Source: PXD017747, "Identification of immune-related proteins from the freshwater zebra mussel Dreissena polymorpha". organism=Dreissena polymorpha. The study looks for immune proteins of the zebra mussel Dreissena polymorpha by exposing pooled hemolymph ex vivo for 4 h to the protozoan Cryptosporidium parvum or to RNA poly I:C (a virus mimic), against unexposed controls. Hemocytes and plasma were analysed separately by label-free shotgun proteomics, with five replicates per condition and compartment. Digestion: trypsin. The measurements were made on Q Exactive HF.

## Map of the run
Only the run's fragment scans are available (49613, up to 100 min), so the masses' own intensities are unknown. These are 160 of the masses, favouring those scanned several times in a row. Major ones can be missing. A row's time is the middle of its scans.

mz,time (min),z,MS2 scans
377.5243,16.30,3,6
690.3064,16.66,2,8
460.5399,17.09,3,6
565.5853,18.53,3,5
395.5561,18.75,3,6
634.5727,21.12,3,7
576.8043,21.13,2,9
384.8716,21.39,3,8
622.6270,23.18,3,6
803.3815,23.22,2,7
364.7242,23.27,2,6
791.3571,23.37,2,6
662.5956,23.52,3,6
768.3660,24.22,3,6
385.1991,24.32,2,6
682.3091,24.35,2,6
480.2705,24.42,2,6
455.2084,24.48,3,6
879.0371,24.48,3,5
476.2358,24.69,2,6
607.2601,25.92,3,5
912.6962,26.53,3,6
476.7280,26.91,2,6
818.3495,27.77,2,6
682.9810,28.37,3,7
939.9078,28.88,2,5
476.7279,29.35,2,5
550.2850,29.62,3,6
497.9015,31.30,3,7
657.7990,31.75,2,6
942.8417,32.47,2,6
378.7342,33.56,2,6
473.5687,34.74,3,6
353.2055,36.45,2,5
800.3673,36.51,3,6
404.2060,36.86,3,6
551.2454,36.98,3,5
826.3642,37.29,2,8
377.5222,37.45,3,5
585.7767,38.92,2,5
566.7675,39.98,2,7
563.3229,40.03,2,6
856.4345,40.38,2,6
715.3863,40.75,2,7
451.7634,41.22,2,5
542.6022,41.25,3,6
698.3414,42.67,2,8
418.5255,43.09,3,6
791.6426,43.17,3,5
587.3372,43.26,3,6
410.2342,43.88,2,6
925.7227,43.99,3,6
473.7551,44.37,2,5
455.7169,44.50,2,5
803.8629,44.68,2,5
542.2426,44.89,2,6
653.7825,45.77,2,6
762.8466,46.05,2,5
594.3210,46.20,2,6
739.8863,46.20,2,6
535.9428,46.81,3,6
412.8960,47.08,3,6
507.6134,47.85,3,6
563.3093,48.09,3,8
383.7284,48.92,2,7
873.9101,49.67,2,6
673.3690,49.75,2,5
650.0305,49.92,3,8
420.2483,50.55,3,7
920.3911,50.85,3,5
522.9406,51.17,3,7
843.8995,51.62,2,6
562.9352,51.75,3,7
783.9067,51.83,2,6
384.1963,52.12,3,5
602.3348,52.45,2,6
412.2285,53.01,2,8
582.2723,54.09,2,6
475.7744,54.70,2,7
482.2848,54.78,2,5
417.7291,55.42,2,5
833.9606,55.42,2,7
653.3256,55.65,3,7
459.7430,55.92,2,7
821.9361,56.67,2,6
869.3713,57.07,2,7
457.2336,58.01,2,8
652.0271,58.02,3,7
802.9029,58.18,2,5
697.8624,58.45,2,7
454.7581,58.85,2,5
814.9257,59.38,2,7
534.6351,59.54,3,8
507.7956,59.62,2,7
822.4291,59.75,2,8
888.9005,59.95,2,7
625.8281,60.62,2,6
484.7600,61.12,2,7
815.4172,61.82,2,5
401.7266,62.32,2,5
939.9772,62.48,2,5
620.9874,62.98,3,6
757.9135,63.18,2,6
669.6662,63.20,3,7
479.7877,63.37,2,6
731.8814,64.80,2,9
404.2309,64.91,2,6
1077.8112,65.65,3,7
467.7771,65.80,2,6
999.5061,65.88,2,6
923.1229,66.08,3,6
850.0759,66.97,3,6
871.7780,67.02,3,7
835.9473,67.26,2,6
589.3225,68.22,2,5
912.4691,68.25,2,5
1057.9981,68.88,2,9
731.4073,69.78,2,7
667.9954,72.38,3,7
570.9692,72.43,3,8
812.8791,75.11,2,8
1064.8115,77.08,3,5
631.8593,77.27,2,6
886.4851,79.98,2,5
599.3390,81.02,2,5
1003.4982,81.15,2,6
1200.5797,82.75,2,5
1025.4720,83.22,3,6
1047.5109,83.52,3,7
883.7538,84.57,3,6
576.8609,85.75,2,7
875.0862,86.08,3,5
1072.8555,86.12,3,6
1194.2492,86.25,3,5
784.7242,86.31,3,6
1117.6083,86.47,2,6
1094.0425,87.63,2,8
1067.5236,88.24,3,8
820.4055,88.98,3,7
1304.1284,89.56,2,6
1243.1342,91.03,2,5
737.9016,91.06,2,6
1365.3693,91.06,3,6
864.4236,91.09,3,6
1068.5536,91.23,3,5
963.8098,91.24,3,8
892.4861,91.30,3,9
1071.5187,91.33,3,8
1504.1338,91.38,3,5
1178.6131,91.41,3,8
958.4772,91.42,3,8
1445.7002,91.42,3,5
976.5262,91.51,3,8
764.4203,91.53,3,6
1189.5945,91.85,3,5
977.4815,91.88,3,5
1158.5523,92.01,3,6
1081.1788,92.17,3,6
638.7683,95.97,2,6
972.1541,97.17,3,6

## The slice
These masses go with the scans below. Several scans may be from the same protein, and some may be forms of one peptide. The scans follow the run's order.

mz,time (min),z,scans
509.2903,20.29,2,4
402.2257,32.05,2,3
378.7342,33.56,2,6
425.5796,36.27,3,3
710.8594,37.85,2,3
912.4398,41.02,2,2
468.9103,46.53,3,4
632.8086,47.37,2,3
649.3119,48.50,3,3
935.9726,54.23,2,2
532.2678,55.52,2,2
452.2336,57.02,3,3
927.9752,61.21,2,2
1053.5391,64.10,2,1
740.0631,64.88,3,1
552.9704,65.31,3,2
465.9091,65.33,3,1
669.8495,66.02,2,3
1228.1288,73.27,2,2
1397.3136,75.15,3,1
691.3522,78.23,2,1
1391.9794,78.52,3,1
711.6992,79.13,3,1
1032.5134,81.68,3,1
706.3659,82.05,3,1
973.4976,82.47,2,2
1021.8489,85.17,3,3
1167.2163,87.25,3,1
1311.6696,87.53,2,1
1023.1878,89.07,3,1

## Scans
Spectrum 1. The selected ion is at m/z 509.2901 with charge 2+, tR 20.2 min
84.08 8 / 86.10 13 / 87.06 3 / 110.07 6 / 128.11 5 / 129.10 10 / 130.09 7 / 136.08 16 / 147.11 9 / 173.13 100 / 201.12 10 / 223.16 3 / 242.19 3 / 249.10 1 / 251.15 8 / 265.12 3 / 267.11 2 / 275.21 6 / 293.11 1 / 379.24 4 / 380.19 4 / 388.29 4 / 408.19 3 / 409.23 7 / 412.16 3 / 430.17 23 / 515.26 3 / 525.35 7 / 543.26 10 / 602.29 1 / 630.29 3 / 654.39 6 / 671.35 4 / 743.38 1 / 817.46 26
Assigned peaks:
84.08	immonium K-NH3
86.10	immonium L/I
110.07	immonium H
129.10	y1-H2O
130.09	y1-NH3
136.08	immonium Y
147.11	y1
173.13	a2
201.12	b2
223.16	internal HL-CO
242.19	internal LK
249.10	internal EH-H2O
251.15	internal HL
265.12	internal YE-CO
267.11	internal EH
275.21	y2
293.11	internal YE
379.24	internal HLK
380.19	internal EHL
388.29	y3
409.23	y6++
412.16	internal YEH-H2O
430.17	internal YEH
525.35	y4
543.26	internal IYEH
602.29	a5
630.29	b5
654.39	y5
743.38	b6
817.46	y6
Peptide call: SIYEHLKK
Confidence: almost certain
Competing matches: none

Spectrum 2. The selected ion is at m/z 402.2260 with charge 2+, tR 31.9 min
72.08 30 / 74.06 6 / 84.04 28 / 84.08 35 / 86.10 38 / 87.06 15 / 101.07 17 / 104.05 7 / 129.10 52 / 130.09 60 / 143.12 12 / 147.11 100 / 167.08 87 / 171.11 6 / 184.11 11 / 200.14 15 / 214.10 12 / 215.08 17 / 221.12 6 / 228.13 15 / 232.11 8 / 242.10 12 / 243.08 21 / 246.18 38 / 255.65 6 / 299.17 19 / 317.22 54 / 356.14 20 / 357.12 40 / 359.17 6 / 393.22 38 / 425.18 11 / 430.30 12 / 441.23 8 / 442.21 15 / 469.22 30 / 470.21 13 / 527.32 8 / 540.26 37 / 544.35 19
Assigned peaks:
72.08	immonium V
84.04	immonium Q-NH3
84.08	immonium K-NH3
86.10	immonium L/I
87.06	immonium N
101.07	a1
104.05	immonium M
129.10	y1-H2O
130.09	y1-NH3
143.12	internal AV-CO
147.11	y1
171.11	internal AV
200.14	internal NI-CO
228.13	internal NI
232.11	a2
242.10	b2-H2O
243.08	b2-NH3
246.18	y2
299.17	internal NIA
317.22	y3
356.14	b3-H2O
357.12	b3-NH3
359.17	internal MNI
393.22	precursor-H2O++
430.30	y4
469.22	b4-H2O
527.32	y5-NH3
540.26	b5-H2O
544.35	y5
Peptide call: QMNIAVK
Confidence: almost certain
Competing matches: none

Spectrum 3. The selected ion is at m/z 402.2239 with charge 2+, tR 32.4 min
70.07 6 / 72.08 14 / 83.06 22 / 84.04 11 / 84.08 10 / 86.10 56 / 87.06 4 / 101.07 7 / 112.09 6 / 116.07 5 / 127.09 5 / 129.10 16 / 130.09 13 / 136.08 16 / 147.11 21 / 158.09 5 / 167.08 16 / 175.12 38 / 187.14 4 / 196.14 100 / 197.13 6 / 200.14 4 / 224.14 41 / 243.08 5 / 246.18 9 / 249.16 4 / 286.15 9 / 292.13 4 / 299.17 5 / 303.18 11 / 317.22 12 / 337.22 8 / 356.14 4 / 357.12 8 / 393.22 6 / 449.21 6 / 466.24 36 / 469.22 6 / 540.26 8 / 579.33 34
The same precursor as scan 2. The peaks in common include that scan's y1, y2 and y3.
Assigned peaks:
72.08	immonium V
84.04	immonium Q-NH3
84.08	immonium K-NH3
86.10	immonium L/I
87.06	immonium N
101.07	a1
129.10	y1-H2O
130.09	y1-NH3
147.11	y1
243.08	b2-NH3
246.18	y2
299.17	internal NIA
317.22	y3
356.14	b3-H2O
357.12	b3-NH3
393.22	precursor-H2O++
469.22	b4-H2O
540.26	b5-H2O
Peptide call: QMNIAVK
Confidence: highly likely
Competing matches: none

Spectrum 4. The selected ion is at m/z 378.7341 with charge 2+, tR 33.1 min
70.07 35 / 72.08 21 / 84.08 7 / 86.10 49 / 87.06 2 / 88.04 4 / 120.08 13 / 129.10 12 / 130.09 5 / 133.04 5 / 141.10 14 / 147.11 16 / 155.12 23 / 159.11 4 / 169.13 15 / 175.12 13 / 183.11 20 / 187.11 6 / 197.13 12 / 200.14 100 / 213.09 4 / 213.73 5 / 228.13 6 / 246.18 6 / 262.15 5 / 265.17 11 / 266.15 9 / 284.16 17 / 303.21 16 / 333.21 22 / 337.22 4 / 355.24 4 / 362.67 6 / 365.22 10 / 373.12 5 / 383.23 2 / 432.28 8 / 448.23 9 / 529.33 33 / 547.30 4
Assigned peaks:
70.07	immonium P
72.08	immonium V
84.08	immonium K-NH3
86.10	immonium L/I
87.06	a1
129.10	y1-H2O
130.09	y1-NH3
147.11	y1
159.11	internal VS-CO
169.13	internal PV-CO
187.11	internal VS
197.13	internal PV
200.14	a2
228.13	b2
246.18	y2
265.17	y5++
266.15	internal PVS-H2O
284.16	internal PVS
333.21	y3
383.23	internal PVSV
432.28	y4
529.33	y5
Peptide call: NIPVSVK
Confidence: highly likely
Competing matches: none

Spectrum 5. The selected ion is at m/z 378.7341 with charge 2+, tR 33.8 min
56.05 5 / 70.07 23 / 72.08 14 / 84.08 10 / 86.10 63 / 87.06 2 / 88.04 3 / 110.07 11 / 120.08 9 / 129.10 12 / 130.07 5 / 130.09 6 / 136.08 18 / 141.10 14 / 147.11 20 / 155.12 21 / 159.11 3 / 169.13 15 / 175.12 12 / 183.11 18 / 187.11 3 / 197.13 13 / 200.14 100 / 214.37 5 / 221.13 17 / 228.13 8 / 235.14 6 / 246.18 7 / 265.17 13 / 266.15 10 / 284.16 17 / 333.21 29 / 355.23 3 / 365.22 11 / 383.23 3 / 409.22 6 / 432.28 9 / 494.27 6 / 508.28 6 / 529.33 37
The same precursor as scan 4. The peaks in common include scan 4's b2, y1, y2, y3, y4, y5 and y5++.
Assigned peaks:
70.07	immonium P
72.08	immonium V
84.08	immonium K-NH3
86.10	immonium L/I
87.06	a1
129.10	y1-H2O
130.09	y1-NH3
147.11	y1
159.11	internal VS-CO
169.13	internal PV-CO
187.11	internal VS
197.13	internal PV
200.14	a2
228.13	b2
246.18	y2
265.17	y5++
266.15	internal PVS-H2O
284.16	internal PVS
333.21	y3
432.28	y4
529.33	y5
Peptide call: NIPVSVK
Confidence: highly likely
Competing matches: none

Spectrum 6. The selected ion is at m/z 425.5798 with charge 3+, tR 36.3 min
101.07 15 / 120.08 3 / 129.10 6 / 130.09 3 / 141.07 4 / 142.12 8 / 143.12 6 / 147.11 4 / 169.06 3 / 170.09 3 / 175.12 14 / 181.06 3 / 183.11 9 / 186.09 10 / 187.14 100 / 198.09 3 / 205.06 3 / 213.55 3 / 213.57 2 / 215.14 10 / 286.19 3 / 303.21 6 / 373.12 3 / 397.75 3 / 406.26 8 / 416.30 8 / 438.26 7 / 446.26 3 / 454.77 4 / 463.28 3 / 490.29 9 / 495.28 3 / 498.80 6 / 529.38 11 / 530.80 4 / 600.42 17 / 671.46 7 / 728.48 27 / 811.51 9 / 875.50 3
Assigned peaks:
175.12	y1
186.09	internal AN
187.14	a2
205.06	internal M(+15.99)G
215.14	b2
286.19	y2-NH3
303.21	y2
406.26	y8-CH4SO++
416.30	y3
438.26	y8++
463.28	y9-CH4SO++
495.28	y9++
498.80	y10-CH4SO++
529.38	y4
530.80	y10++
600.42	y5
671.46	y6
728.48	y7
811.51	y8-CH4SO
875.50	y8
Peptide call: TIANM(+15.99)GAALIKR
Confidence: almost certain
Competing matches: none

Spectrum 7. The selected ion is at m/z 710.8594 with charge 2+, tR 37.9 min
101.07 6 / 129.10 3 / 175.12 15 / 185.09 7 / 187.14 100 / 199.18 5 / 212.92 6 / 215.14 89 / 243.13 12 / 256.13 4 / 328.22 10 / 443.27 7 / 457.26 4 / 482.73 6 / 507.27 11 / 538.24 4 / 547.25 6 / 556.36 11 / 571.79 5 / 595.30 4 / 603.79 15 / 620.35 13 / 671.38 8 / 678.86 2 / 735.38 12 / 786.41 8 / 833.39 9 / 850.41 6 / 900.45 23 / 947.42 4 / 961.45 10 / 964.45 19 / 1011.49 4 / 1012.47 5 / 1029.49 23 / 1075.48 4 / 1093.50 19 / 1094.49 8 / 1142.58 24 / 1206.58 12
Assigned peaks:
175.12	y1
187.14	a2
215.14	b2
243.13	internal LE
328.22	b3
443.27	y4-CH4SO
457.26	b4
482.73	y8++
507.27	y4
538.24	y9-H2O++
547.25	y9++
556.36	y5-CH4SO
571.79	y10-CH4SO++
603.79	y10++
620.35	y5
671.38	y6-CH4SO
678.86	precursor-CH4SO++
735.38	y6
786.41	y7-CH4SO
833.39	y7-NH3
850.41	y7
900.45	y8-CH4SO
947.42	y8-NH3
964.45	y8
1029.49	y9-CH4SO
1075.48	y9-H2O
1093.50	y9
1142.58	y10-CH4SO
1206.58	y10
Peptide call: TLLENDDLGM(+15.99)KR
Confidence: almost certain
Competing matches: none

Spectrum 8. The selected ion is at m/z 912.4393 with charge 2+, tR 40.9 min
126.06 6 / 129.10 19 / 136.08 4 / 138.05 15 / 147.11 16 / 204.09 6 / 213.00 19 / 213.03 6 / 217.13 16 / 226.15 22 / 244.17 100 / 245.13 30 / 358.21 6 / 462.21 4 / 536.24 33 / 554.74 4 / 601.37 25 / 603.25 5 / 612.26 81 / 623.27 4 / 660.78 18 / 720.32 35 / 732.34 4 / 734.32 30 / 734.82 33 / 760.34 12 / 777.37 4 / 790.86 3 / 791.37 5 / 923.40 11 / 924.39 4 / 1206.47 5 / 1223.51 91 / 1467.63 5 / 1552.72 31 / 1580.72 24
Assigned peaks:
129.10	y1-H2O
136.08	immonium Y
147.11	y1
217.13	internal PF-CO
226.15	y2-H2O
244.17	y2
245.13	internal PF
358.21	internal PFI
462.21	b7++
536.24	b4
554.74	b9++
601.37	y5
603.25	b10-H2O++
612.26	b10++
623.27	b5
660.78	b11++
734.32	b12++
734.82	b12++ M+1
760.34	b6
790.86	b13++
791.37	b13++ M+1
923.40	b7
1206.47	b10-NH3
1223.51	b10
1467.63	b12
1552.72	a13
1580.72	b13
Peptide call: RYTDSHYGQDPFIPK
Confidence: almost certain
Competing matches: none

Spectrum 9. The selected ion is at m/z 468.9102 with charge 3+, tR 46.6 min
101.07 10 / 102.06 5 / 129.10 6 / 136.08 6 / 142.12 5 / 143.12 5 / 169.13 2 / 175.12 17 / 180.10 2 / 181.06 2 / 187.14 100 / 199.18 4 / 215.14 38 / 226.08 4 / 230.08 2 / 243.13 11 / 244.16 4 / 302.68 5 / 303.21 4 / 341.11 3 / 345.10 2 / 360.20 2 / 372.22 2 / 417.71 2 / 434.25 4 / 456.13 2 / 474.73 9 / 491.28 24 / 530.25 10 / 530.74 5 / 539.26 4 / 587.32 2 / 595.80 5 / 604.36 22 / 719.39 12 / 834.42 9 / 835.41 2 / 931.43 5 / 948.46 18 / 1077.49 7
Relative to scan 7, this peptide measures about 16.00 Da lighter. Recurring here: scan 7's b2 and y1. Shifted by that mass: that scan's y4 to 491.28, y5 to 604.36, y6 to 719.39, y7 to 834.42, y8 to 948.46.
Assigned peaks:
102.06	immonium E
175.12	y1
187.14	a2
215.14	b2
230.08	internal ND
243.13	internal LE
302.68	y5++
303.21	y2
345.10	internal NDD
360.20	y6++
417.71	y7++
434.25	y3
474.73	y8++
491.28	y4
530.25	y9-H2O++
530.74	y9-NH3++
539.26	y9++
595.80	y10++
604.36	y5
719.39	y6
834.42	y7
931.43	y8-NH3
948.46	y8
1077.49	y9
Peptide call: TLLENDDLGMKR
Confidence: almost certain
Competing matches: none

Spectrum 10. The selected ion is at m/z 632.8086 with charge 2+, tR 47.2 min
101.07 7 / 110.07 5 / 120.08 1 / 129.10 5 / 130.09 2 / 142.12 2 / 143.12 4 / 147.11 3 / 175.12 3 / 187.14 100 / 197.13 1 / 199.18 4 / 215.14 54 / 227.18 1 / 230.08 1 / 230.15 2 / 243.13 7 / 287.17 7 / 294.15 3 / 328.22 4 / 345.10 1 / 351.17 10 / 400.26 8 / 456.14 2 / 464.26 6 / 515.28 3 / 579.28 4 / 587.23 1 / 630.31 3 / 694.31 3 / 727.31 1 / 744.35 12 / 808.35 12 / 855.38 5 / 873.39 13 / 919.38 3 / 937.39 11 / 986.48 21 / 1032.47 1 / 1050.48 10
Compared with scan 7, the neutral mass is about 156.10 Da lighter. Shared peaks include scan 7's b2 and b3. Shifted by that mass: scan 7's y4 to 351.17 (y3 here), y5 to 464.26 (y4 here), y6 to 579.28 (y5 here), y7 to 694.31 (y6 here), y8 to 808.35 (y7 here).
Assigned peaks:
129.10	y1-H2O
130.09	y1-NH3
147.11	y1
187.14	a2
197.13	b2-H2O
199.18	internal LL-CO
215.14	b2
227.18	internal LL
230.08	internal ND
230.15	y2-CH4SO
243.13	internal LE
287.17	y3-CH4SO
294.15	y2
328.22	b3
345.10	internal NDD
351.17	y3
400.26	y4-CH4SO
464.26	y4
515.28	y5-CH4SO
579.28	y5
630.31	y6-CH4SO
694.31	y6
744.35	y7-CH4SO
808.35	y7
873.39	y8-CH4SO
919.38	y8-H2O
937.39	y8
986.48	y9-CH4SO
1032.47	y9-H2O
1050.48	y9
Peptide call: TLLENDDLGM(+15.99)K
Confidence: almost certain
Competing matches: none

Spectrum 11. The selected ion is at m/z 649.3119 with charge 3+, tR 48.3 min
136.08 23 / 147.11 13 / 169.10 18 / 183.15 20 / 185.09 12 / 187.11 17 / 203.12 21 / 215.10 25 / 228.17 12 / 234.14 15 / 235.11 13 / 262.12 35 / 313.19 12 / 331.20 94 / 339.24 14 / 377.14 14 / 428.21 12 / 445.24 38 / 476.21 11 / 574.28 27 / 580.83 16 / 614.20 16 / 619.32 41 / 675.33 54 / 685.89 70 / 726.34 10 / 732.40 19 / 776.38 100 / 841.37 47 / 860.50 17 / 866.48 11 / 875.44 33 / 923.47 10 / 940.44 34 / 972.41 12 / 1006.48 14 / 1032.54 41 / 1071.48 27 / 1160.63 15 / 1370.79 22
Assigned peaks:
136.08	immonium Y
147.11	y1
185.09	internal PS
228.17	b2
234.14	y2
313.19	y3-H2O
331.20	y3
428.21	y4-NH3
445.24	y4
574.28	y5
675.33	y6
726.34	b6
776.38	y7
841.37	b7
875.44	y8
940.44	b8
1006.48	y9
1071.48	b9
Peptide call: VKYGYDDVMVTTENPSK
Confidence: almost certain
Competing matches: none
Looks chimeric with: VDFNVPLKGDKITNTQR (3+, m/z 649.02): b2 215.10, b4 476.21, y5 619.32, y6 732.40, y7 860.50, y9 1032.54, y10 1160.63

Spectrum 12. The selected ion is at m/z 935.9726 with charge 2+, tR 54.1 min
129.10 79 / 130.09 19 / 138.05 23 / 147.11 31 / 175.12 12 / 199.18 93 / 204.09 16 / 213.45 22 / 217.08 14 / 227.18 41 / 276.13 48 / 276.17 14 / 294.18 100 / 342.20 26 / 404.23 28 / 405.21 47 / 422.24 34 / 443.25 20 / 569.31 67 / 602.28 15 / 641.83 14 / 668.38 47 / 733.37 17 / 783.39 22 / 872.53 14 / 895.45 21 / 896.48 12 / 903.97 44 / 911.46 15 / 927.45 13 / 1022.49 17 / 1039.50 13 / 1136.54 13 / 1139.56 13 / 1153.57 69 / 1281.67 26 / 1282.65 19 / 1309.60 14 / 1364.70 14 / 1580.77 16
Assigned peaks:
129.10	y1-H2O
130.09	y1-NH3
147.11	y1
199.18	a2
217.08	internal DT
227.18	b2
276.13	internal FQ
276.17	y2-H2O
294.18	y2
342.20	b3
404.23	y3-H2O
405.21	y3-NH3
422.24	y3
443.25	b4
569.31	y4
602.28	b10++
668.38	y5
783.39	y6
896.48	b8-CH4SO
903.97	precursor-CH4SO++
911.46	y7
927.45	precursor-NH3++
1022.49	y8-NH3
1136.54	y9-NH3
1153.57	y9
1281.67	y10
1364.70	y11-CH4SO
1580.77	y13-CH4SO
Peptide call: LIDTM(+15.99)KNQQDVFQFK
Confidence: almost certain
Competing matches: none

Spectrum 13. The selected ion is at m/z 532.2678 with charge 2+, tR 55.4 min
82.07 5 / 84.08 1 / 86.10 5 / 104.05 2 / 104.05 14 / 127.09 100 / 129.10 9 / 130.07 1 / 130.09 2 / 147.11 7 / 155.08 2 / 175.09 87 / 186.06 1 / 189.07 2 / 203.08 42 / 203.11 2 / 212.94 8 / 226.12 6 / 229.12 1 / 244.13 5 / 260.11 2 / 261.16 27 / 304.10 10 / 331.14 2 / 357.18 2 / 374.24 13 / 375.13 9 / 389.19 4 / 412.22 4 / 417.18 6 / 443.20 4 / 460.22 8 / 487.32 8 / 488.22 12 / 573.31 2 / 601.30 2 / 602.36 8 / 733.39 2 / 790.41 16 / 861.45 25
Assigned peaks:
84.08	immonium K-NH3
86.10	immonium L/I
104.05	immonium M
129.10	y1-H2O
130.09	y1-NH3
147.11	y1
175.09	a2
189.07	internal GM
203.08	b2
229.12	internal DL
244.13	y2-NH3
260.11	internal MAG
261.16	y2
304.10	internal GMD
331.14	b4
374.24	y3
375.13	internal AGMD
417.18	internal GMDL
487.32	y4
602.36	y5
733.39	y6
790.41	y7
861.45	y8
Peptide call: AMAGMDLINK
Confidence: almost certain
Competing matches: none

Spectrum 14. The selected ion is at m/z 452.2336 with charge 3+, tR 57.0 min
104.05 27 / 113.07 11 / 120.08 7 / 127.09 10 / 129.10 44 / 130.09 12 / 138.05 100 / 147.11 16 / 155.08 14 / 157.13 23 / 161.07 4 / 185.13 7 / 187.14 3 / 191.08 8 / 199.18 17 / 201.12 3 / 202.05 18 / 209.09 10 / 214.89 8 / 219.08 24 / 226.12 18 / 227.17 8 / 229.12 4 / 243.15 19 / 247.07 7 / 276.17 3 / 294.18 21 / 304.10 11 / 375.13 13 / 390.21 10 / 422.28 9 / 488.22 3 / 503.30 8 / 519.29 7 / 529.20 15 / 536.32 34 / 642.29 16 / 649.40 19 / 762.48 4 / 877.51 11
Assigned peaks:
104.05	immonium M
120.08	immonium F
129.10	y1-H2O
130.09	y1-NH3
147.11	y1
155.08	b2-CH4SO
191.08	a2
219.08	b2
226.12	b3-CH4SO
276.17	y2-H2O
294.18	y2
304.10	internal GMD
375.13	internal AGMD
390.21	internal NKF
422.28	y3
503.30	internal INKF
519.29	y4-NH3
529.20	b6-CH4SO
536.32	y4
642.29	b7-CH4SO
649.40	y5
762.48	y6
877.51	y7
Peptide call: AM(+15.99)AGMDLINKFK
Confidence: almost certain
Competing matches: none

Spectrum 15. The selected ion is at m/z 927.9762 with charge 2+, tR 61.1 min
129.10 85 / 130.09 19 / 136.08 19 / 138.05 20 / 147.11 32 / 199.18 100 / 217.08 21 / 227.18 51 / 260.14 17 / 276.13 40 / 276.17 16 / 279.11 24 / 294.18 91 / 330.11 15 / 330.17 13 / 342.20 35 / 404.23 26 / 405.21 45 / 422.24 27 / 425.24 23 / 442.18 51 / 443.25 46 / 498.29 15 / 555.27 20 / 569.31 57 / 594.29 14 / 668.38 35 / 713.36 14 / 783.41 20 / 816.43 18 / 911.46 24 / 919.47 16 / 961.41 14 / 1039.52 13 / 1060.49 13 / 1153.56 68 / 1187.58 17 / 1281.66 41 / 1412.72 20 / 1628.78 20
Against scan 12, the neutral mass is about 15.99 Da lighter. The peaks in common include scan 12's y2, y3, y4, y5, y6, y7, y9 and y10. Moved by the same mass, divided by the ion's charge: that scan's b10++ to 594.29.
Assigned peaks:
129.10	y1-H2O
130.09	y1-NH3
147.11	y1
199.18	a2
217.08	internal DT
227.18	b2
260.14	internal MK
276.13	internal FQ
276.17	y2-H2O
294.18	y2
330.17	internal IDT
342.20	b3
404.23	y3-H2O
405.21	y3-NH3
422.24	y3
425.24	b4-H2O
443.25	b4
569.31	y4
594.29	b10++
668.38	y5
783.41	y6
816.43	b7
911.46	y7
919.47	precursor-NH3++
1039.52	y8
1153.56	y9
1187.58	b10
1281.66	y10
1412.72	y11
1628.78	y13
Peptide call: LIDTMKNQQDVFQFK
Confidence: almost certain
Competing matches: none

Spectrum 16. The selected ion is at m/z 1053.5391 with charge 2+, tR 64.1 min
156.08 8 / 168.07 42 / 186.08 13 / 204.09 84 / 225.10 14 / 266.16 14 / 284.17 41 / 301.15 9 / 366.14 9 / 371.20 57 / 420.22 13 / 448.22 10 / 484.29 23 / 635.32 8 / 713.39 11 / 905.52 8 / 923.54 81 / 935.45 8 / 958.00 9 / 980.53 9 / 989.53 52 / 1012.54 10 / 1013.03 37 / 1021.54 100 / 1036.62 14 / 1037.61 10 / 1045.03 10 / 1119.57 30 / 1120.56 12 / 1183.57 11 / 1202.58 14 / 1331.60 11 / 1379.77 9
Assigned peaks:
266.16	y2-H2O
284.17	y2
301.15	b3
371.20	y3
420.22	a4
448.22	b4
484.29	y4
713.39	y7
905.52	y9-H2O
923.54	y9
1021.54	precursor-CH4SO++
1036.62	y10
1045.03	precursor-NH3++
1379.77	y13-CH4SO
Peptide call: KGDFNTM(+15.99)LM(+15.99)LPLGTALSHK
Confidence: highly likely
Competing matches: none

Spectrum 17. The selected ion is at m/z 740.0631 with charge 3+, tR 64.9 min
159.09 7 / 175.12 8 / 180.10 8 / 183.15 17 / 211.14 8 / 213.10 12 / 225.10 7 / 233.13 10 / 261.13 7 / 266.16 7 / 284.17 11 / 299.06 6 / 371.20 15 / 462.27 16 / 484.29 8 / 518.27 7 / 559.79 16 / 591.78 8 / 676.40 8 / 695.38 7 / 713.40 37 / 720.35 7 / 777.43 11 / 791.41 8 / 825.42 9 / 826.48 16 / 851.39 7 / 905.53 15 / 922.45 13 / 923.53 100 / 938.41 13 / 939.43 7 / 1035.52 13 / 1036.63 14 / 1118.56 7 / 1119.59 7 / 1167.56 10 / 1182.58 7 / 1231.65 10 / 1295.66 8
Relative to scan 16, this peptide measures about 112.10 Da heavier. Recurring here: scan 16's y2, y3, y4, y7, y9 and y10.
Assigned peaks:
183.15	internal LP-CO
211.14	internal LP
225.10	internal SH
233.13	internal LM(+15.99)-CO
261.13	internal LM(+15.99)
266.16	y2-H2O
284.17	y2
371.20	y3
462.27	y9++
484.29	y4
518.27	b9++
591.78	b10++
695.38	y7-H2O
713.40	y7
791.41	b7
826.48	y8
905.53	y9-H2O
922.45	b8
923.53	y9
1035.52	b9
1036.63	y10
1118.56	b10-CH4SO
1182.58	b10
1231.65	b11-CH4SO
1295.66	b11
Peptide call: KKGDFNTMLM(+15.99)LPLGTALSHK
Confidence: almost certain
Competing matches: none

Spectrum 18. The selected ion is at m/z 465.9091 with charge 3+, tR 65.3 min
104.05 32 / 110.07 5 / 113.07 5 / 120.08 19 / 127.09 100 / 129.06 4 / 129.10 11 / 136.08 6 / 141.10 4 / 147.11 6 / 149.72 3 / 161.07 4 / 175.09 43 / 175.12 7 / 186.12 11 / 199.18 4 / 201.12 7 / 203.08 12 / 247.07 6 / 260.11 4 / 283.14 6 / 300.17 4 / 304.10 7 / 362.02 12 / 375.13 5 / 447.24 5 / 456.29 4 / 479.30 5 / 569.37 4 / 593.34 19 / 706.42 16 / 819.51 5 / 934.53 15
Relative to scan 13, the neutral mass is about 332.18 Da heavier. Recurring here: scan 13's b2 and y1. Moved by the same mass: that scan's y2 to 593.34 (y4 here), y3 to 706.42 (y5 here), y4 to 819.51 (y6 here), y5 to 934.53 (y7 here).
Assigned peaks:
104.05	immonium M
120.08	immonium F
129.06	internal AG
129.10	y1-H2O
147.11	y1
175.09	a2
203.08	b2
247.07	internal MD
260.11	internal MAG
300.17	internal NK(+57.02)
304.10	internal GMD
375.13	internal AGMD
447.24	internal NK(+57.02)F
479.30	y3
593.34	y4
706.42	y5
819.51	y6
934.53	y7
Peptide call: AMAGMDLINK(+57.02)FK
Confidence: more likely than not
Competing matches: none

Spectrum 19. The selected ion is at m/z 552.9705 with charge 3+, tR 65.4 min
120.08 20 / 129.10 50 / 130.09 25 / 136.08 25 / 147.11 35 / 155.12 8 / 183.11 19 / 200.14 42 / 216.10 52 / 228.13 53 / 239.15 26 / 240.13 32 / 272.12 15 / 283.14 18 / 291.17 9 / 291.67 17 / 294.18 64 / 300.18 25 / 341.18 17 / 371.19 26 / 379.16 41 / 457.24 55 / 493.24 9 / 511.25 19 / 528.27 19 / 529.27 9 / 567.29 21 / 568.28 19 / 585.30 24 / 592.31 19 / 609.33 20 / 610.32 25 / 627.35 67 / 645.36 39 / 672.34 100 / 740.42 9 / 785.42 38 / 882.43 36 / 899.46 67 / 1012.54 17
Assigned peaks:
120.08	b2-H2O++
129.10	y1-H2O
130.09	y1-NH3
136.08	immonium Y
147.11	y1
200.14	internal IN-CO
216.10	internal SQ
228.13	internal IN
239.15	b2-H2O
240.13	b2-NH3
294.18	y2
341.18	b3-NH3
379.16	internal SQY
457.24	y3
528.27	b5-H2O
567.29	y4-H2O
568.28	y4-NH3
585.30	y4
627.35	b6-H2O
645.36	b6
672.34	y5
740.42	b7-H2O
785.42	y6
882.43	y7-NH3
899.46	y7
1012.54	y8
Peptide call: QKTSTVINLSQYFK
Confidence: almost certain
Competing matches: none

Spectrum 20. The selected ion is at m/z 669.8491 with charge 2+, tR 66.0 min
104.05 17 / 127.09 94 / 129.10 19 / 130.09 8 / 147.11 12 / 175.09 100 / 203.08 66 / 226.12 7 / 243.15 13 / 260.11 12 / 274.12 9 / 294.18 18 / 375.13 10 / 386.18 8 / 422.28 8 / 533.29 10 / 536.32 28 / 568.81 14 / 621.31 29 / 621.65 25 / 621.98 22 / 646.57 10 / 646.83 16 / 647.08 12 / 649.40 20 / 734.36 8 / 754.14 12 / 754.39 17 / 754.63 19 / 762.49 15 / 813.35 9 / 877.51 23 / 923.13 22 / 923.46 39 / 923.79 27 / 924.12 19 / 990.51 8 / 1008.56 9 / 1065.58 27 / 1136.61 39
Relative to scan 14, this peptide measures about 16.00 Da lighter. Recurring here: scan 14's y1, y2, y3, y4, y5, y6 and y7. Shifted by that mass: that scan's b2 to 203.08.
Assigned peaks:
104.05	immonium M
129.10	y1-H2O
130.09	y1-NH3
147.11	y1
175.09	a2
203.08	b2
243.15	internal NK
260.11	internal MAG
274.12	b3
294.18	y2
375.13	internal AGMD
422.28	y3
533.29	y9++
536.32	y4
568.81	y10++
649.40	y5
762.49	y6
877.51	y7
1008.56	y8
1065.58	y9
1136.61	y10
Peptide call: AMAGMDLINKFK
Confidence: almost certain
Competing matches: none

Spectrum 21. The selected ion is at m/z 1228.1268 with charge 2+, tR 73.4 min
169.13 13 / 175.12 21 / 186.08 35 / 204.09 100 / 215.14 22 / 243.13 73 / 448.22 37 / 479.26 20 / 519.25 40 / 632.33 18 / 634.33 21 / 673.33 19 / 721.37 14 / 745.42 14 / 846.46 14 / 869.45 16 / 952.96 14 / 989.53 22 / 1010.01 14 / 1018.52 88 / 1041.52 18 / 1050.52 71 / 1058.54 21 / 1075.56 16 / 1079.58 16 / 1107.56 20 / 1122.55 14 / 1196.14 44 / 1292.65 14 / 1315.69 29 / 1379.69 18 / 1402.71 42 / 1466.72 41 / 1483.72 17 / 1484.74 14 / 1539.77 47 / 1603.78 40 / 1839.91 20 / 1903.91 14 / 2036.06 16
Assigned peaks:
175.12	y1
215.14	a2
243.13	b2
448.22	y4
519.25	y5
632.33	y6
745.42	y7
846.46	y8
989.53	b10
1018.52	y21-CH4SO++
1041.52	y21-H2O++
1050.52	y21++
1058.54	y10-CH4SO
1122.55	y10
1292.65	y12
1315.69	b14-H2O
1379.69	y13
1402.71	y14-CH4SO
1466.72	y14
1539.77	y15-CH4SO
1603.78	y15
1839.91	y19-CH4SO
1903.91	y19
Peptide call: LEIPVGGSVHSSGIEM(+15.99)TLLAGSER
Confidence: almost certain
Competing matches: none

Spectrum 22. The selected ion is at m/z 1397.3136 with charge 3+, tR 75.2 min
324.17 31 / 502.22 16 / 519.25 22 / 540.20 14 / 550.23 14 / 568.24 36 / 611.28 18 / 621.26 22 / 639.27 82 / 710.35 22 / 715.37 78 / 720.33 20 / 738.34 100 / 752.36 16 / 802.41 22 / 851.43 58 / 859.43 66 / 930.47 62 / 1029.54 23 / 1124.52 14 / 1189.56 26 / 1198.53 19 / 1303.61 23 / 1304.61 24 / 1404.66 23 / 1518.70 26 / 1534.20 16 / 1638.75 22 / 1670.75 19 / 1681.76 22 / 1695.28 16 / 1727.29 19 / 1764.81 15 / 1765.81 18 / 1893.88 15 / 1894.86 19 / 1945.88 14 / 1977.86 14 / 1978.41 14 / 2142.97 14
Assigned peaks:
324.17	b3
519.25	y4
550.23	b5-H2O
568.24	b5
611.28	a6
621.26	b6-H2O
639.27	b6
710.35	a7
715.37	y6
720.33	b7-H2O
738.34	b7
802.41	y7
851.43	b8
859.43	y8
930.47	y9
1029.54	y10
1124.52	b11
1189.56	y11
1303.61	y12
1304.61	y12 M+1
1404.66	y13
1518.70	y14
1681.76	y15
Peptide call: VHSEDAVISADSSTGQVIHDALEM(+15.99)YNTNC(+57.02)VAGSPVNTER
Confidence: highly likely
Competing matches: none

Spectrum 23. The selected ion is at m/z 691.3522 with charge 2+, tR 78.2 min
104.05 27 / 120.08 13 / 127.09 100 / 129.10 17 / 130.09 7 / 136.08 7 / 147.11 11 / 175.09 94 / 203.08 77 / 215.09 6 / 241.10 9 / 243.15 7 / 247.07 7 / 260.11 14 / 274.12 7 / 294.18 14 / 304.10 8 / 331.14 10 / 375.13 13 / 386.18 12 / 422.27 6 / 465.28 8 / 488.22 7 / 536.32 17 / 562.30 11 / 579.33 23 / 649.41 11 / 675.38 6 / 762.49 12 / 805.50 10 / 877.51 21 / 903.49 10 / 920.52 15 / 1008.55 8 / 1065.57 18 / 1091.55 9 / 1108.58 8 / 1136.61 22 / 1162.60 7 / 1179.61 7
Compared with scan 20, the neutral mass is about 43.01 Da heavier. Shared peaks include scan 20's b2, b3, y1 and y2. Shifted by that mass: that scan's y3 to 465.28, y4 to 579.33, y6 to 805.50, y7 to 920.52, y9 to 1108.58.
Assigned peaks:
104.05	immonium M
120.08	immonium F
129.10	y1-H2O
130.09	y1-NH3
147.11	y1
175.09	a2
203.08	b2
247.07	internal MD
260.11	internal MAG
274.12	b3
294.18	y2
304.10	internal GMD
331.14	b4
375.13	internal AGMD
465.28	y3
562.30	y4-NH3
579.33	y4
675.38	y5-NH3
805.50	y6
903.49	y7-NH3
920.52	y7
1091.55	y9-NH3
1108.58	y9
1162.60	y10-NH3
1179.61	y10
Peptide call: AMAGMDLINK(+43.01)FK
Confidence: highly likely
Competing matches: none

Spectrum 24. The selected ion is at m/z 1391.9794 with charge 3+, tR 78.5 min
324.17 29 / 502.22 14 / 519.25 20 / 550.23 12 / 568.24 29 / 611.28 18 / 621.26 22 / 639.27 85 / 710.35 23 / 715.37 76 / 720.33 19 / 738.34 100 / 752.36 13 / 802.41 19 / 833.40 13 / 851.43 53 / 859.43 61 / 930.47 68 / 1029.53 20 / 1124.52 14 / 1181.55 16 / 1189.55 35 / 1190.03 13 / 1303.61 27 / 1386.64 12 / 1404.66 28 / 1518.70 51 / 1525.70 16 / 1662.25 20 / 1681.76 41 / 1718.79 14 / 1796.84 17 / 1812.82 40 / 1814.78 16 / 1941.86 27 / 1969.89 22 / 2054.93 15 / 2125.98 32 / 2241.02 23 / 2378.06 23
Relative to scan 22, the neutral mass is about 16.00 Da lighter. Shared peaks include scan 22's y8, y9, y10, y11, y12, y13, y14 and y15.
Assigned peaks:
324.17	b3
519.25	y4
550.23	b5-H2O
568.24	b5
611.28	a6
621.26	b6-H2O
639.27	b6
710.35	a7
715.37	y6
720.33	b7-H2O
738.34	b7
802.41	y7
851.43	b8
859.43	y8
930.47	y9
1029.53	y10
1124.52	b11
1189.55	y11
1303.61	y12
1386.64	y13-H2O
1404.66	y13
1518.70	y14
1525.70	y28++
1662.25	y31++
1681.76	y15
1718.79	y32++
1812.82	y16
1941.86	y17
2054.93	y18
2125.98	y19
2378.06	y21
Peptide call: VHSEDAVISADSSTGQVIHDALEMYNTNC(+57.02)VAGSPVNTER
Confidence: almost certain
Competing matches: none

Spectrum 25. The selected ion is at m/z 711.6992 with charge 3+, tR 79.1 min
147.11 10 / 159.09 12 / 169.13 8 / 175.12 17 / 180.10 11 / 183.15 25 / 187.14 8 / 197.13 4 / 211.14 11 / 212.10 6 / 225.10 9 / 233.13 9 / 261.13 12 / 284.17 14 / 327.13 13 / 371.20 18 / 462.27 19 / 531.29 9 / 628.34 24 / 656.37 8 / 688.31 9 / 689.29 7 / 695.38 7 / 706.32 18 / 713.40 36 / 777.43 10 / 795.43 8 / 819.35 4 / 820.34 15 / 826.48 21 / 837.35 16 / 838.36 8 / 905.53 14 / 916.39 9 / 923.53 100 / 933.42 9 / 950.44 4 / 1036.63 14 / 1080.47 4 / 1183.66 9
Relative to scan 16, this peptide measures about 27.01 Da heavier. The peaks in common include scan 16's y2, y3, y7, y9 and y10.
Assigned peaks:
147.11	y1
183.15	internal LP-CO
211.14	internal LP
212.10	b2-NH3
225.10	internal SH
233.13	internal LM(+15.99)-CO
261.13	internal LM(+15.99)
284.17	y2
327.13	b3-NH3
371.20	y3
462.27	y9++
656.37	y6
688.31	b6-H2O
689.29	b6-NH3
695.38	y7-H2O
706.32	b6
713.40	y7
819.35	b7-H2O
820.34	b7-NH3
826.48	y8
837.35	b7
905.53	y9-H2O
923.53	y9
933.42	b8-NH3
950.44	b8
1036.63	y10
1080.47	b9-NH3
1183.66	y11
Peptide call: (+43.01)-KGDFNTMLM(+15.99)LPLGTALSHK
Confidence: highly likely
Competing matches: none

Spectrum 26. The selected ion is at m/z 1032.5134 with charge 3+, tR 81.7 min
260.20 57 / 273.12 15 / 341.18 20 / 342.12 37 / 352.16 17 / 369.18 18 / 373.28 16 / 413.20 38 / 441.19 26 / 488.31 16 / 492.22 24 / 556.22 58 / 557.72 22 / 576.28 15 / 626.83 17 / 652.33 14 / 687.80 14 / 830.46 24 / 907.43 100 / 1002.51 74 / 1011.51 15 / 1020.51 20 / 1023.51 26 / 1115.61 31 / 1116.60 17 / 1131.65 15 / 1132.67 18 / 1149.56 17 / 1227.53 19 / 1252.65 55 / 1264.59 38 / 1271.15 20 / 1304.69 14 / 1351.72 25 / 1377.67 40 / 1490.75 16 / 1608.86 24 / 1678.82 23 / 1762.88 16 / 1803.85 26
Assigned peaks:
260.20	y2
342.12	b3
352.16	internal HVD
373.28	y3
441.19	b4
488.31	y4
492.22	b5-CH4SO
556.22	b5
557.72	b10++
626.83	y11++
687.80	b12++
830.46	y7
1002.51	y9
1252.65	y11
1351.72	y12
1608.86	y15
Peptide call: M(+15.99)GHVDPM(+15.99)QEGLFIGSLVHIGDVQDDILK
Confidence: almost certain
Competing matches: none

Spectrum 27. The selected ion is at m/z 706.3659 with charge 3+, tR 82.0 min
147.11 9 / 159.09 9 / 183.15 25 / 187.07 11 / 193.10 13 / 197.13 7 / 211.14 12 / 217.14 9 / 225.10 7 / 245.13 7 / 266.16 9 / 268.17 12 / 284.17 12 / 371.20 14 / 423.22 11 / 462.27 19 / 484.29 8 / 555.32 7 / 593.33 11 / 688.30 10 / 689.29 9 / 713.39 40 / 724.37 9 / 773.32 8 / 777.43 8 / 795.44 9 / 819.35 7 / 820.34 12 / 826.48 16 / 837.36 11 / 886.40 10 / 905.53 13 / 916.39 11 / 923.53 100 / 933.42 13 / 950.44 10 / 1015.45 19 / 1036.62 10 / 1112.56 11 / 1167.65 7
Relative to scan 25, this peptide measures about 16.00 Da lighter. Shared peaks include that scan's y1, y2, y3, y7, y8, y9, y9++ and y10. Shifted by that mass: scan 25's y11 to 1167.65.
Assigned peaks:
147.11	y1
183.15	internal LP-CO
211.14	internal LP
217.14	internal ML-CO
225.10	internal SH
245.13	internal ML
266.16	y2-H2O
268.17	internal PLG
284.17	y2
371.20	y3
462.27	y9++
484.29	y4
555.32	y5
688.30	b6-H2O
689.29	b6-NH3
713.39	y7
819.35	b7-H2O
820.34	b7-NH3
826.48	y8
837.36	b7
923.53	y9
933.42	b8-NH3
950.44	b8
1036.62	y10
1167.65	y11
Peptide call: (+43.01)-KGDFNTMLMLPLGTALSHK
Confidence: highly likely
Competing matches: none

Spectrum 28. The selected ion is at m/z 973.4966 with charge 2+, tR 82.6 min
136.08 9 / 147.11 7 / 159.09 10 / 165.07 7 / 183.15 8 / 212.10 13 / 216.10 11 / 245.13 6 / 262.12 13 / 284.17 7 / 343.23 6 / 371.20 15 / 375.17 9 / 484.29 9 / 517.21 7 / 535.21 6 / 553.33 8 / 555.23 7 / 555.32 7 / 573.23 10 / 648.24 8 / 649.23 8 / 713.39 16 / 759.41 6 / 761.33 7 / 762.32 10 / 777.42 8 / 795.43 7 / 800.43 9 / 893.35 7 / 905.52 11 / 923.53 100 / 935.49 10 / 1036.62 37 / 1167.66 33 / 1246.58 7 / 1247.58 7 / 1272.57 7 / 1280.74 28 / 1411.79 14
Relative to scan 16, this peptide measures about 160.08 Da lighter. Shared peaks include scan 16's y2, y3, y4, y7, y9 and y10.
Assigned peaks:
147.11	y1
216.10	internal NT
245.13	internal ML
262.12	internal FN
284.17	y2
371.20	y3
484.29	y4
517.21	b5-H2O
535.21	b5
553.33	internal PLGTAL
555.32	y5
648.24	b6-H2O
649.23	b6-NH3
713.39	y7
761.33	b7-H2O
762.32	b7-NH3
893.35	b8-NH3
905.52	y9-H2O
923.53	y9
1036.62	y10
1167.66	y11
1280.74	y12
1411.79	y13
Peptide call: GDFNTMLMLPLGTALSHK
Confidence: almost certain
Competing matches: none

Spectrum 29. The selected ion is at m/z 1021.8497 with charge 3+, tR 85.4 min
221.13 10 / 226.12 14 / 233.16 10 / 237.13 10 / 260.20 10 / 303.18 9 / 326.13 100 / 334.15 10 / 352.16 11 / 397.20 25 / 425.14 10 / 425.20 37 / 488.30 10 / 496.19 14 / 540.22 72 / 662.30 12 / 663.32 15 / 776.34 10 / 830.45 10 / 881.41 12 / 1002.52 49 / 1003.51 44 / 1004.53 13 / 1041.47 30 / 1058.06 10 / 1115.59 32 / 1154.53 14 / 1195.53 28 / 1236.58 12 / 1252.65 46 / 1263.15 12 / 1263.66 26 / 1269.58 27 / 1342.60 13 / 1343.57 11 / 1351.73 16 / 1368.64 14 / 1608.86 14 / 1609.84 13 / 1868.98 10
Compared with scan 26, this peptide measures about 31.99 Da lighter. Recurring here: that scan's y2, y4, y7, y9, y11, y12 and y15.
Assigned peaks:
237.13	internal HV
260.20	y2
326.13	b3
352.16	internal HVD
397.20	a4
425.20	b4
488.30	y4
540.22	b5
830.45	y7
1002.52	y9
1115.59	y10
1195.53	b11
1252.65	y11
1342.60	b12
1351.73	y12
1608.86	y15
1868.98	y17
Peptide call: MGHVDPMQEGLFIGSLVHIGDVQDDILK
Confidence: highly likely
Competing matches: none

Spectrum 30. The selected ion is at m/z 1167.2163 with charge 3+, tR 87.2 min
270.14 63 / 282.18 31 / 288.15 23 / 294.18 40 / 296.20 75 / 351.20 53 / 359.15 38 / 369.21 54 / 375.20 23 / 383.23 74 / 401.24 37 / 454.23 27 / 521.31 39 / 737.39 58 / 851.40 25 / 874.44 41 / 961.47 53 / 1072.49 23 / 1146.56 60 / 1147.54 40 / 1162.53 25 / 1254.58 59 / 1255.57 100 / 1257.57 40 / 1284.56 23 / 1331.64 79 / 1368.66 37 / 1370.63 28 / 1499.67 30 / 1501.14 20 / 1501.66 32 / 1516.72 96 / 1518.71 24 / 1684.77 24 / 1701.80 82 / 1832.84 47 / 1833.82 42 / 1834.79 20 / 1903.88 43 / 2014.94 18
Assigned peaks:
270.14	internal SIS-H2O
288.15	internal SIS
294.18	y2
296.20	b3-H2O
359.15	internal SVGD
375.20	internal LFN
383.23	b4-H2O
401.24	b4
521.31	y4
737.39	y6
851.40	y16++
874.44	y7
961.47	y8
1146.56	y10
1284.56	y23++
1331.64	y12
1516.72	y14
1684.77	y16-NH3
1701.80	y16
1832.84	y17
1903.88	y18
Peptide call: LSISVGDLFNMYQQAMGQGQGQGQSHSENLFK
Confidence: highly likely
Competing matches: none

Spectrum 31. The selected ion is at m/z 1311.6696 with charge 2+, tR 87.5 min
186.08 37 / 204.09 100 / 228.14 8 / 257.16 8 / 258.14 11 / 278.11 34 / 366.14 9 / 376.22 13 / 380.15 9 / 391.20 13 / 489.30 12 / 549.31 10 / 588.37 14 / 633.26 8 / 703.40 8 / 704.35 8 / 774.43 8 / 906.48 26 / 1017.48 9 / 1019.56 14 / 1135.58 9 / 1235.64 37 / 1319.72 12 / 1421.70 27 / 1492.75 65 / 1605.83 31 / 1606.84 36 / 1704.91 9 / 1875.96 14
Assigned peaks:
257.16	y2-H2O
258.14	y2-NH3
278.11	b2
376.22	y3
391.20	b3
489.30	y4
588.37	y5
703.40	y6
704.35	b6
774.43	y7
1017.48	b18++
1319.72	y12
Peptide call: YNIAELSINM(+15.99)HGFDLLADVLTQK at M+1
Confidence: highly likely
Competing matches: none

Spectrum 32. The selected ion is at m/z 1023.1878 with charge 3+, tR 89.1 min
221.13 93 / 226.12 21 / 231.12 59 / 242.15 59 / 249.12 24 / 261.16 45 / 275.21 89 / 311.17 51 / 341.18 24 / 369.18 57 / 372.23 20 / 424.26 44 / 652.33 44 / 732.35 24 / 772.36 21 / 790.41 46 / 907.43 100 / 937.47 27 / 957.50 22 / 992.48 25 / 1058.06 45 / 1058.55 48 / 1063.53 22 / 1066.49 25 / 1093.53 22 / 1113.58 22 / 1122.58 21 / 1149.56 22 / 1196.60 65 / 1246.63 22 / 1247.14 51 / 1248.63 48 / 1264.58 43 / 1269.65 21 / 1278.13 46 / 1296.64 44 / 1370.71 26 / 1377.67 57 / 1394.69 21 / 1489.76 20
Assigned peaks:
242.15	b3
261.16	y2
790.41	y7
992.48	y9
1063.53	y10
1248.63	y11
1278.13	y23++
1489.76	y13
Peptide call: ALGASLPAGSSLMQMYLQK(+57.02)AMAGMDLINK
Confidence: about even
Competing matches: none

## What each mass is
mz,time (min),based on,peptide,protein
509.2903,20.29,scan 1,SIYEHLKK,Vitellogenin domain-containing protein (A0A9D4BFA6)
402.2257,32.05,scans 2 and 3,QMNIAVK,Vitellogenin domain-containing protein (A0A9D4BFA6)
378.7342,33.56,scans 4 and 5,NIPVSVK,Vitellogenin domain-containing protein (A0A9D4BFA6)
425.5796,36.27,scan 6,TIANM(+15.99)GAALIKR,Vitellogenin domain-containing protein (A0A9D4BFA6)
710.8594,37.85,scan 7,TLLENDDLGM(+15.99)KR,Vitellogenin domain-containing protein (A0A9D4BFA6)
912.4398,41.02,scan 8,RYTDSHYGQDPFIPK,Vitellogenin domain-containing protein (A0A9D4BFA6)
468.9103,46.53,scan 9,TLLENDDLGMKR,Vitellogenin domain-containing protein (A0A9D4BFA6)
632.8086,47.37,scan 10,TLLENDDLGM(+15.99)K,Vitellogenin domain-containing protein (A0A9D4BFA6)
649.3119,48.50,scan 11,VKYGYDDVMVTTENPSK,Vitellogenin domain-containing protein (A0A9D4BFA6)
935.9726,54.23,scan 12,LIDTM(+15.99)KNQQDVFQFK,Vitellogenin domain-containing protein (A0A9D4BFA6)
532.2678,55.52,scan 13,AMAGMDLINK,Vitellogenin domain-containing protein (A0A9D4BFA6)
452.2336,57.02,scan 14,AM(+15.99)AGMDLINKFK,Vitellogenin domain-containing protein (A0A9D4BFA6)
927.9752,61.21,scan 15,LIDTMKNQQDVFQFK,Vitellogenin domain-containing protein (A0A9D4BFA6)
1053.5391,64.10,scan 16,KGDFNTM(+15.99)LM(+15.99)LPLGTALSHK,Vitellogenin domain-containing protein (A0A9D4BFA6)
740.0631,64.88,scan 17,KKGDFNTMLM(+15.99)LPLGTALSHK,Vitellogenin domain-containing protein (A0A9D4BFA6)
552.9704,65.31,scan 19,QKTSTVINLSQYFK,Vitellogenin domain-containing protein (A0A9D4BFA6)
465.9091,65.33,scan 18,AMAGMDLINK(+57.02)FK (uncertain),"Vitellogenin domain-containing protein (A0A9D4BFA6), if the peptide is right"
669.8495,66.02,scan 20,AMAGMDLINKFK,Vitellogenin domain-containing protein (A0A9D4BFA6)
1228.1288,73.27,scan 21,LEIPVGGSVHSSGIEM(+15.99)TLLAGSER,Vitellogenin domain-containing protein (A0A9D4BFA6)
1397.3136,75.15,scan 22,VHSEDAVISADSSTGQVIHDALEM(+15.99)YNTNC(+57.02)VAGSPVNTER,Vitellogenin domain-containing protein (A0A9D4BFA6)
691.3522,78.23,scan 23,AMAGMDLINK(+43.01)FK,Vitellogenin domain-containing protein (A0A9D4BFA6)
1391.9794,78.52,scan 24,VHSEDAVISADSSTGQVIHDALEMYNTNC(+57.02)VAGSPVNTER,Vitellogenin domain-containing protein (A0A9D4BFA6)
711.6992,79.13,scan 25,(+43.01)-KGDFNTMLM(+15.99)LPLGTALSHK,Vitellogenin domain-containing protein (A0A9D4BFA6)
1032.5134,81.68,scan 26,M(+15.99)GHVDPM(+15.99)QEGLFIGSLVHIGDVQDDILK,Vitellogenin domain-containing protein (A0A9D4BFA6)
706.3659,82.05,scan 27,(+43.01)-KGDFNTMLMLPLGTALSHK,Vitellogenin domain-containing protein (A0A9D4BFA6)
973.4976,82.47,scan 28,GDFNTMLMLPLGTALSHK,Vitellogenin domain-containing protein (A0A9D4BFA6)
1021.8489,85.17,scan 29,MGHVDPMQEGLFIGSLVHIGDVQDDILK,Vitellogenin domain-containing protein (A0A9D4BFA6)
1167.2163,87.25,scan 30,LSISVGDLFNMYQQAMGQGQGQGQSHSENLFK,Vitellogenin domain-containing protein (A0A9D4BFA6)
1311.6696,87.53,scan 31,YNIAELSINM(+15.99)HGFDLLADVLTQK at M+1,Vitellogenin domain-containing protein (A0A9D4BFA6)
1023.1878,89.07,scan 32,ALGASLPAGSSLMQMYLQK(+57.02)AMAGMDLINK (only a guess),"Vitellogenin domain-containing protein (A0A9D4BFA6), if the peptide is right"

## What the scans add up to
- Scans 1, 2, 3, 4, 5, 6, 7, 8, 9, 10, 11, 12, 13, 14, 15, 16, 17, 19, 20, 21, 22, 23, 24, 25, 26, 27, 28, 29, 30 and 31: 20 peptides of Vitellogenin domain-containing protein (DPMN_192633, A0A9D4BFA6). These scans cover residues 416-542, 551-557, 617-631, 640-651, 676-689, 729-783, 853-864, 932-955 and 961-977 of its 1555 residues. Scans 18 and 32 may belong here too.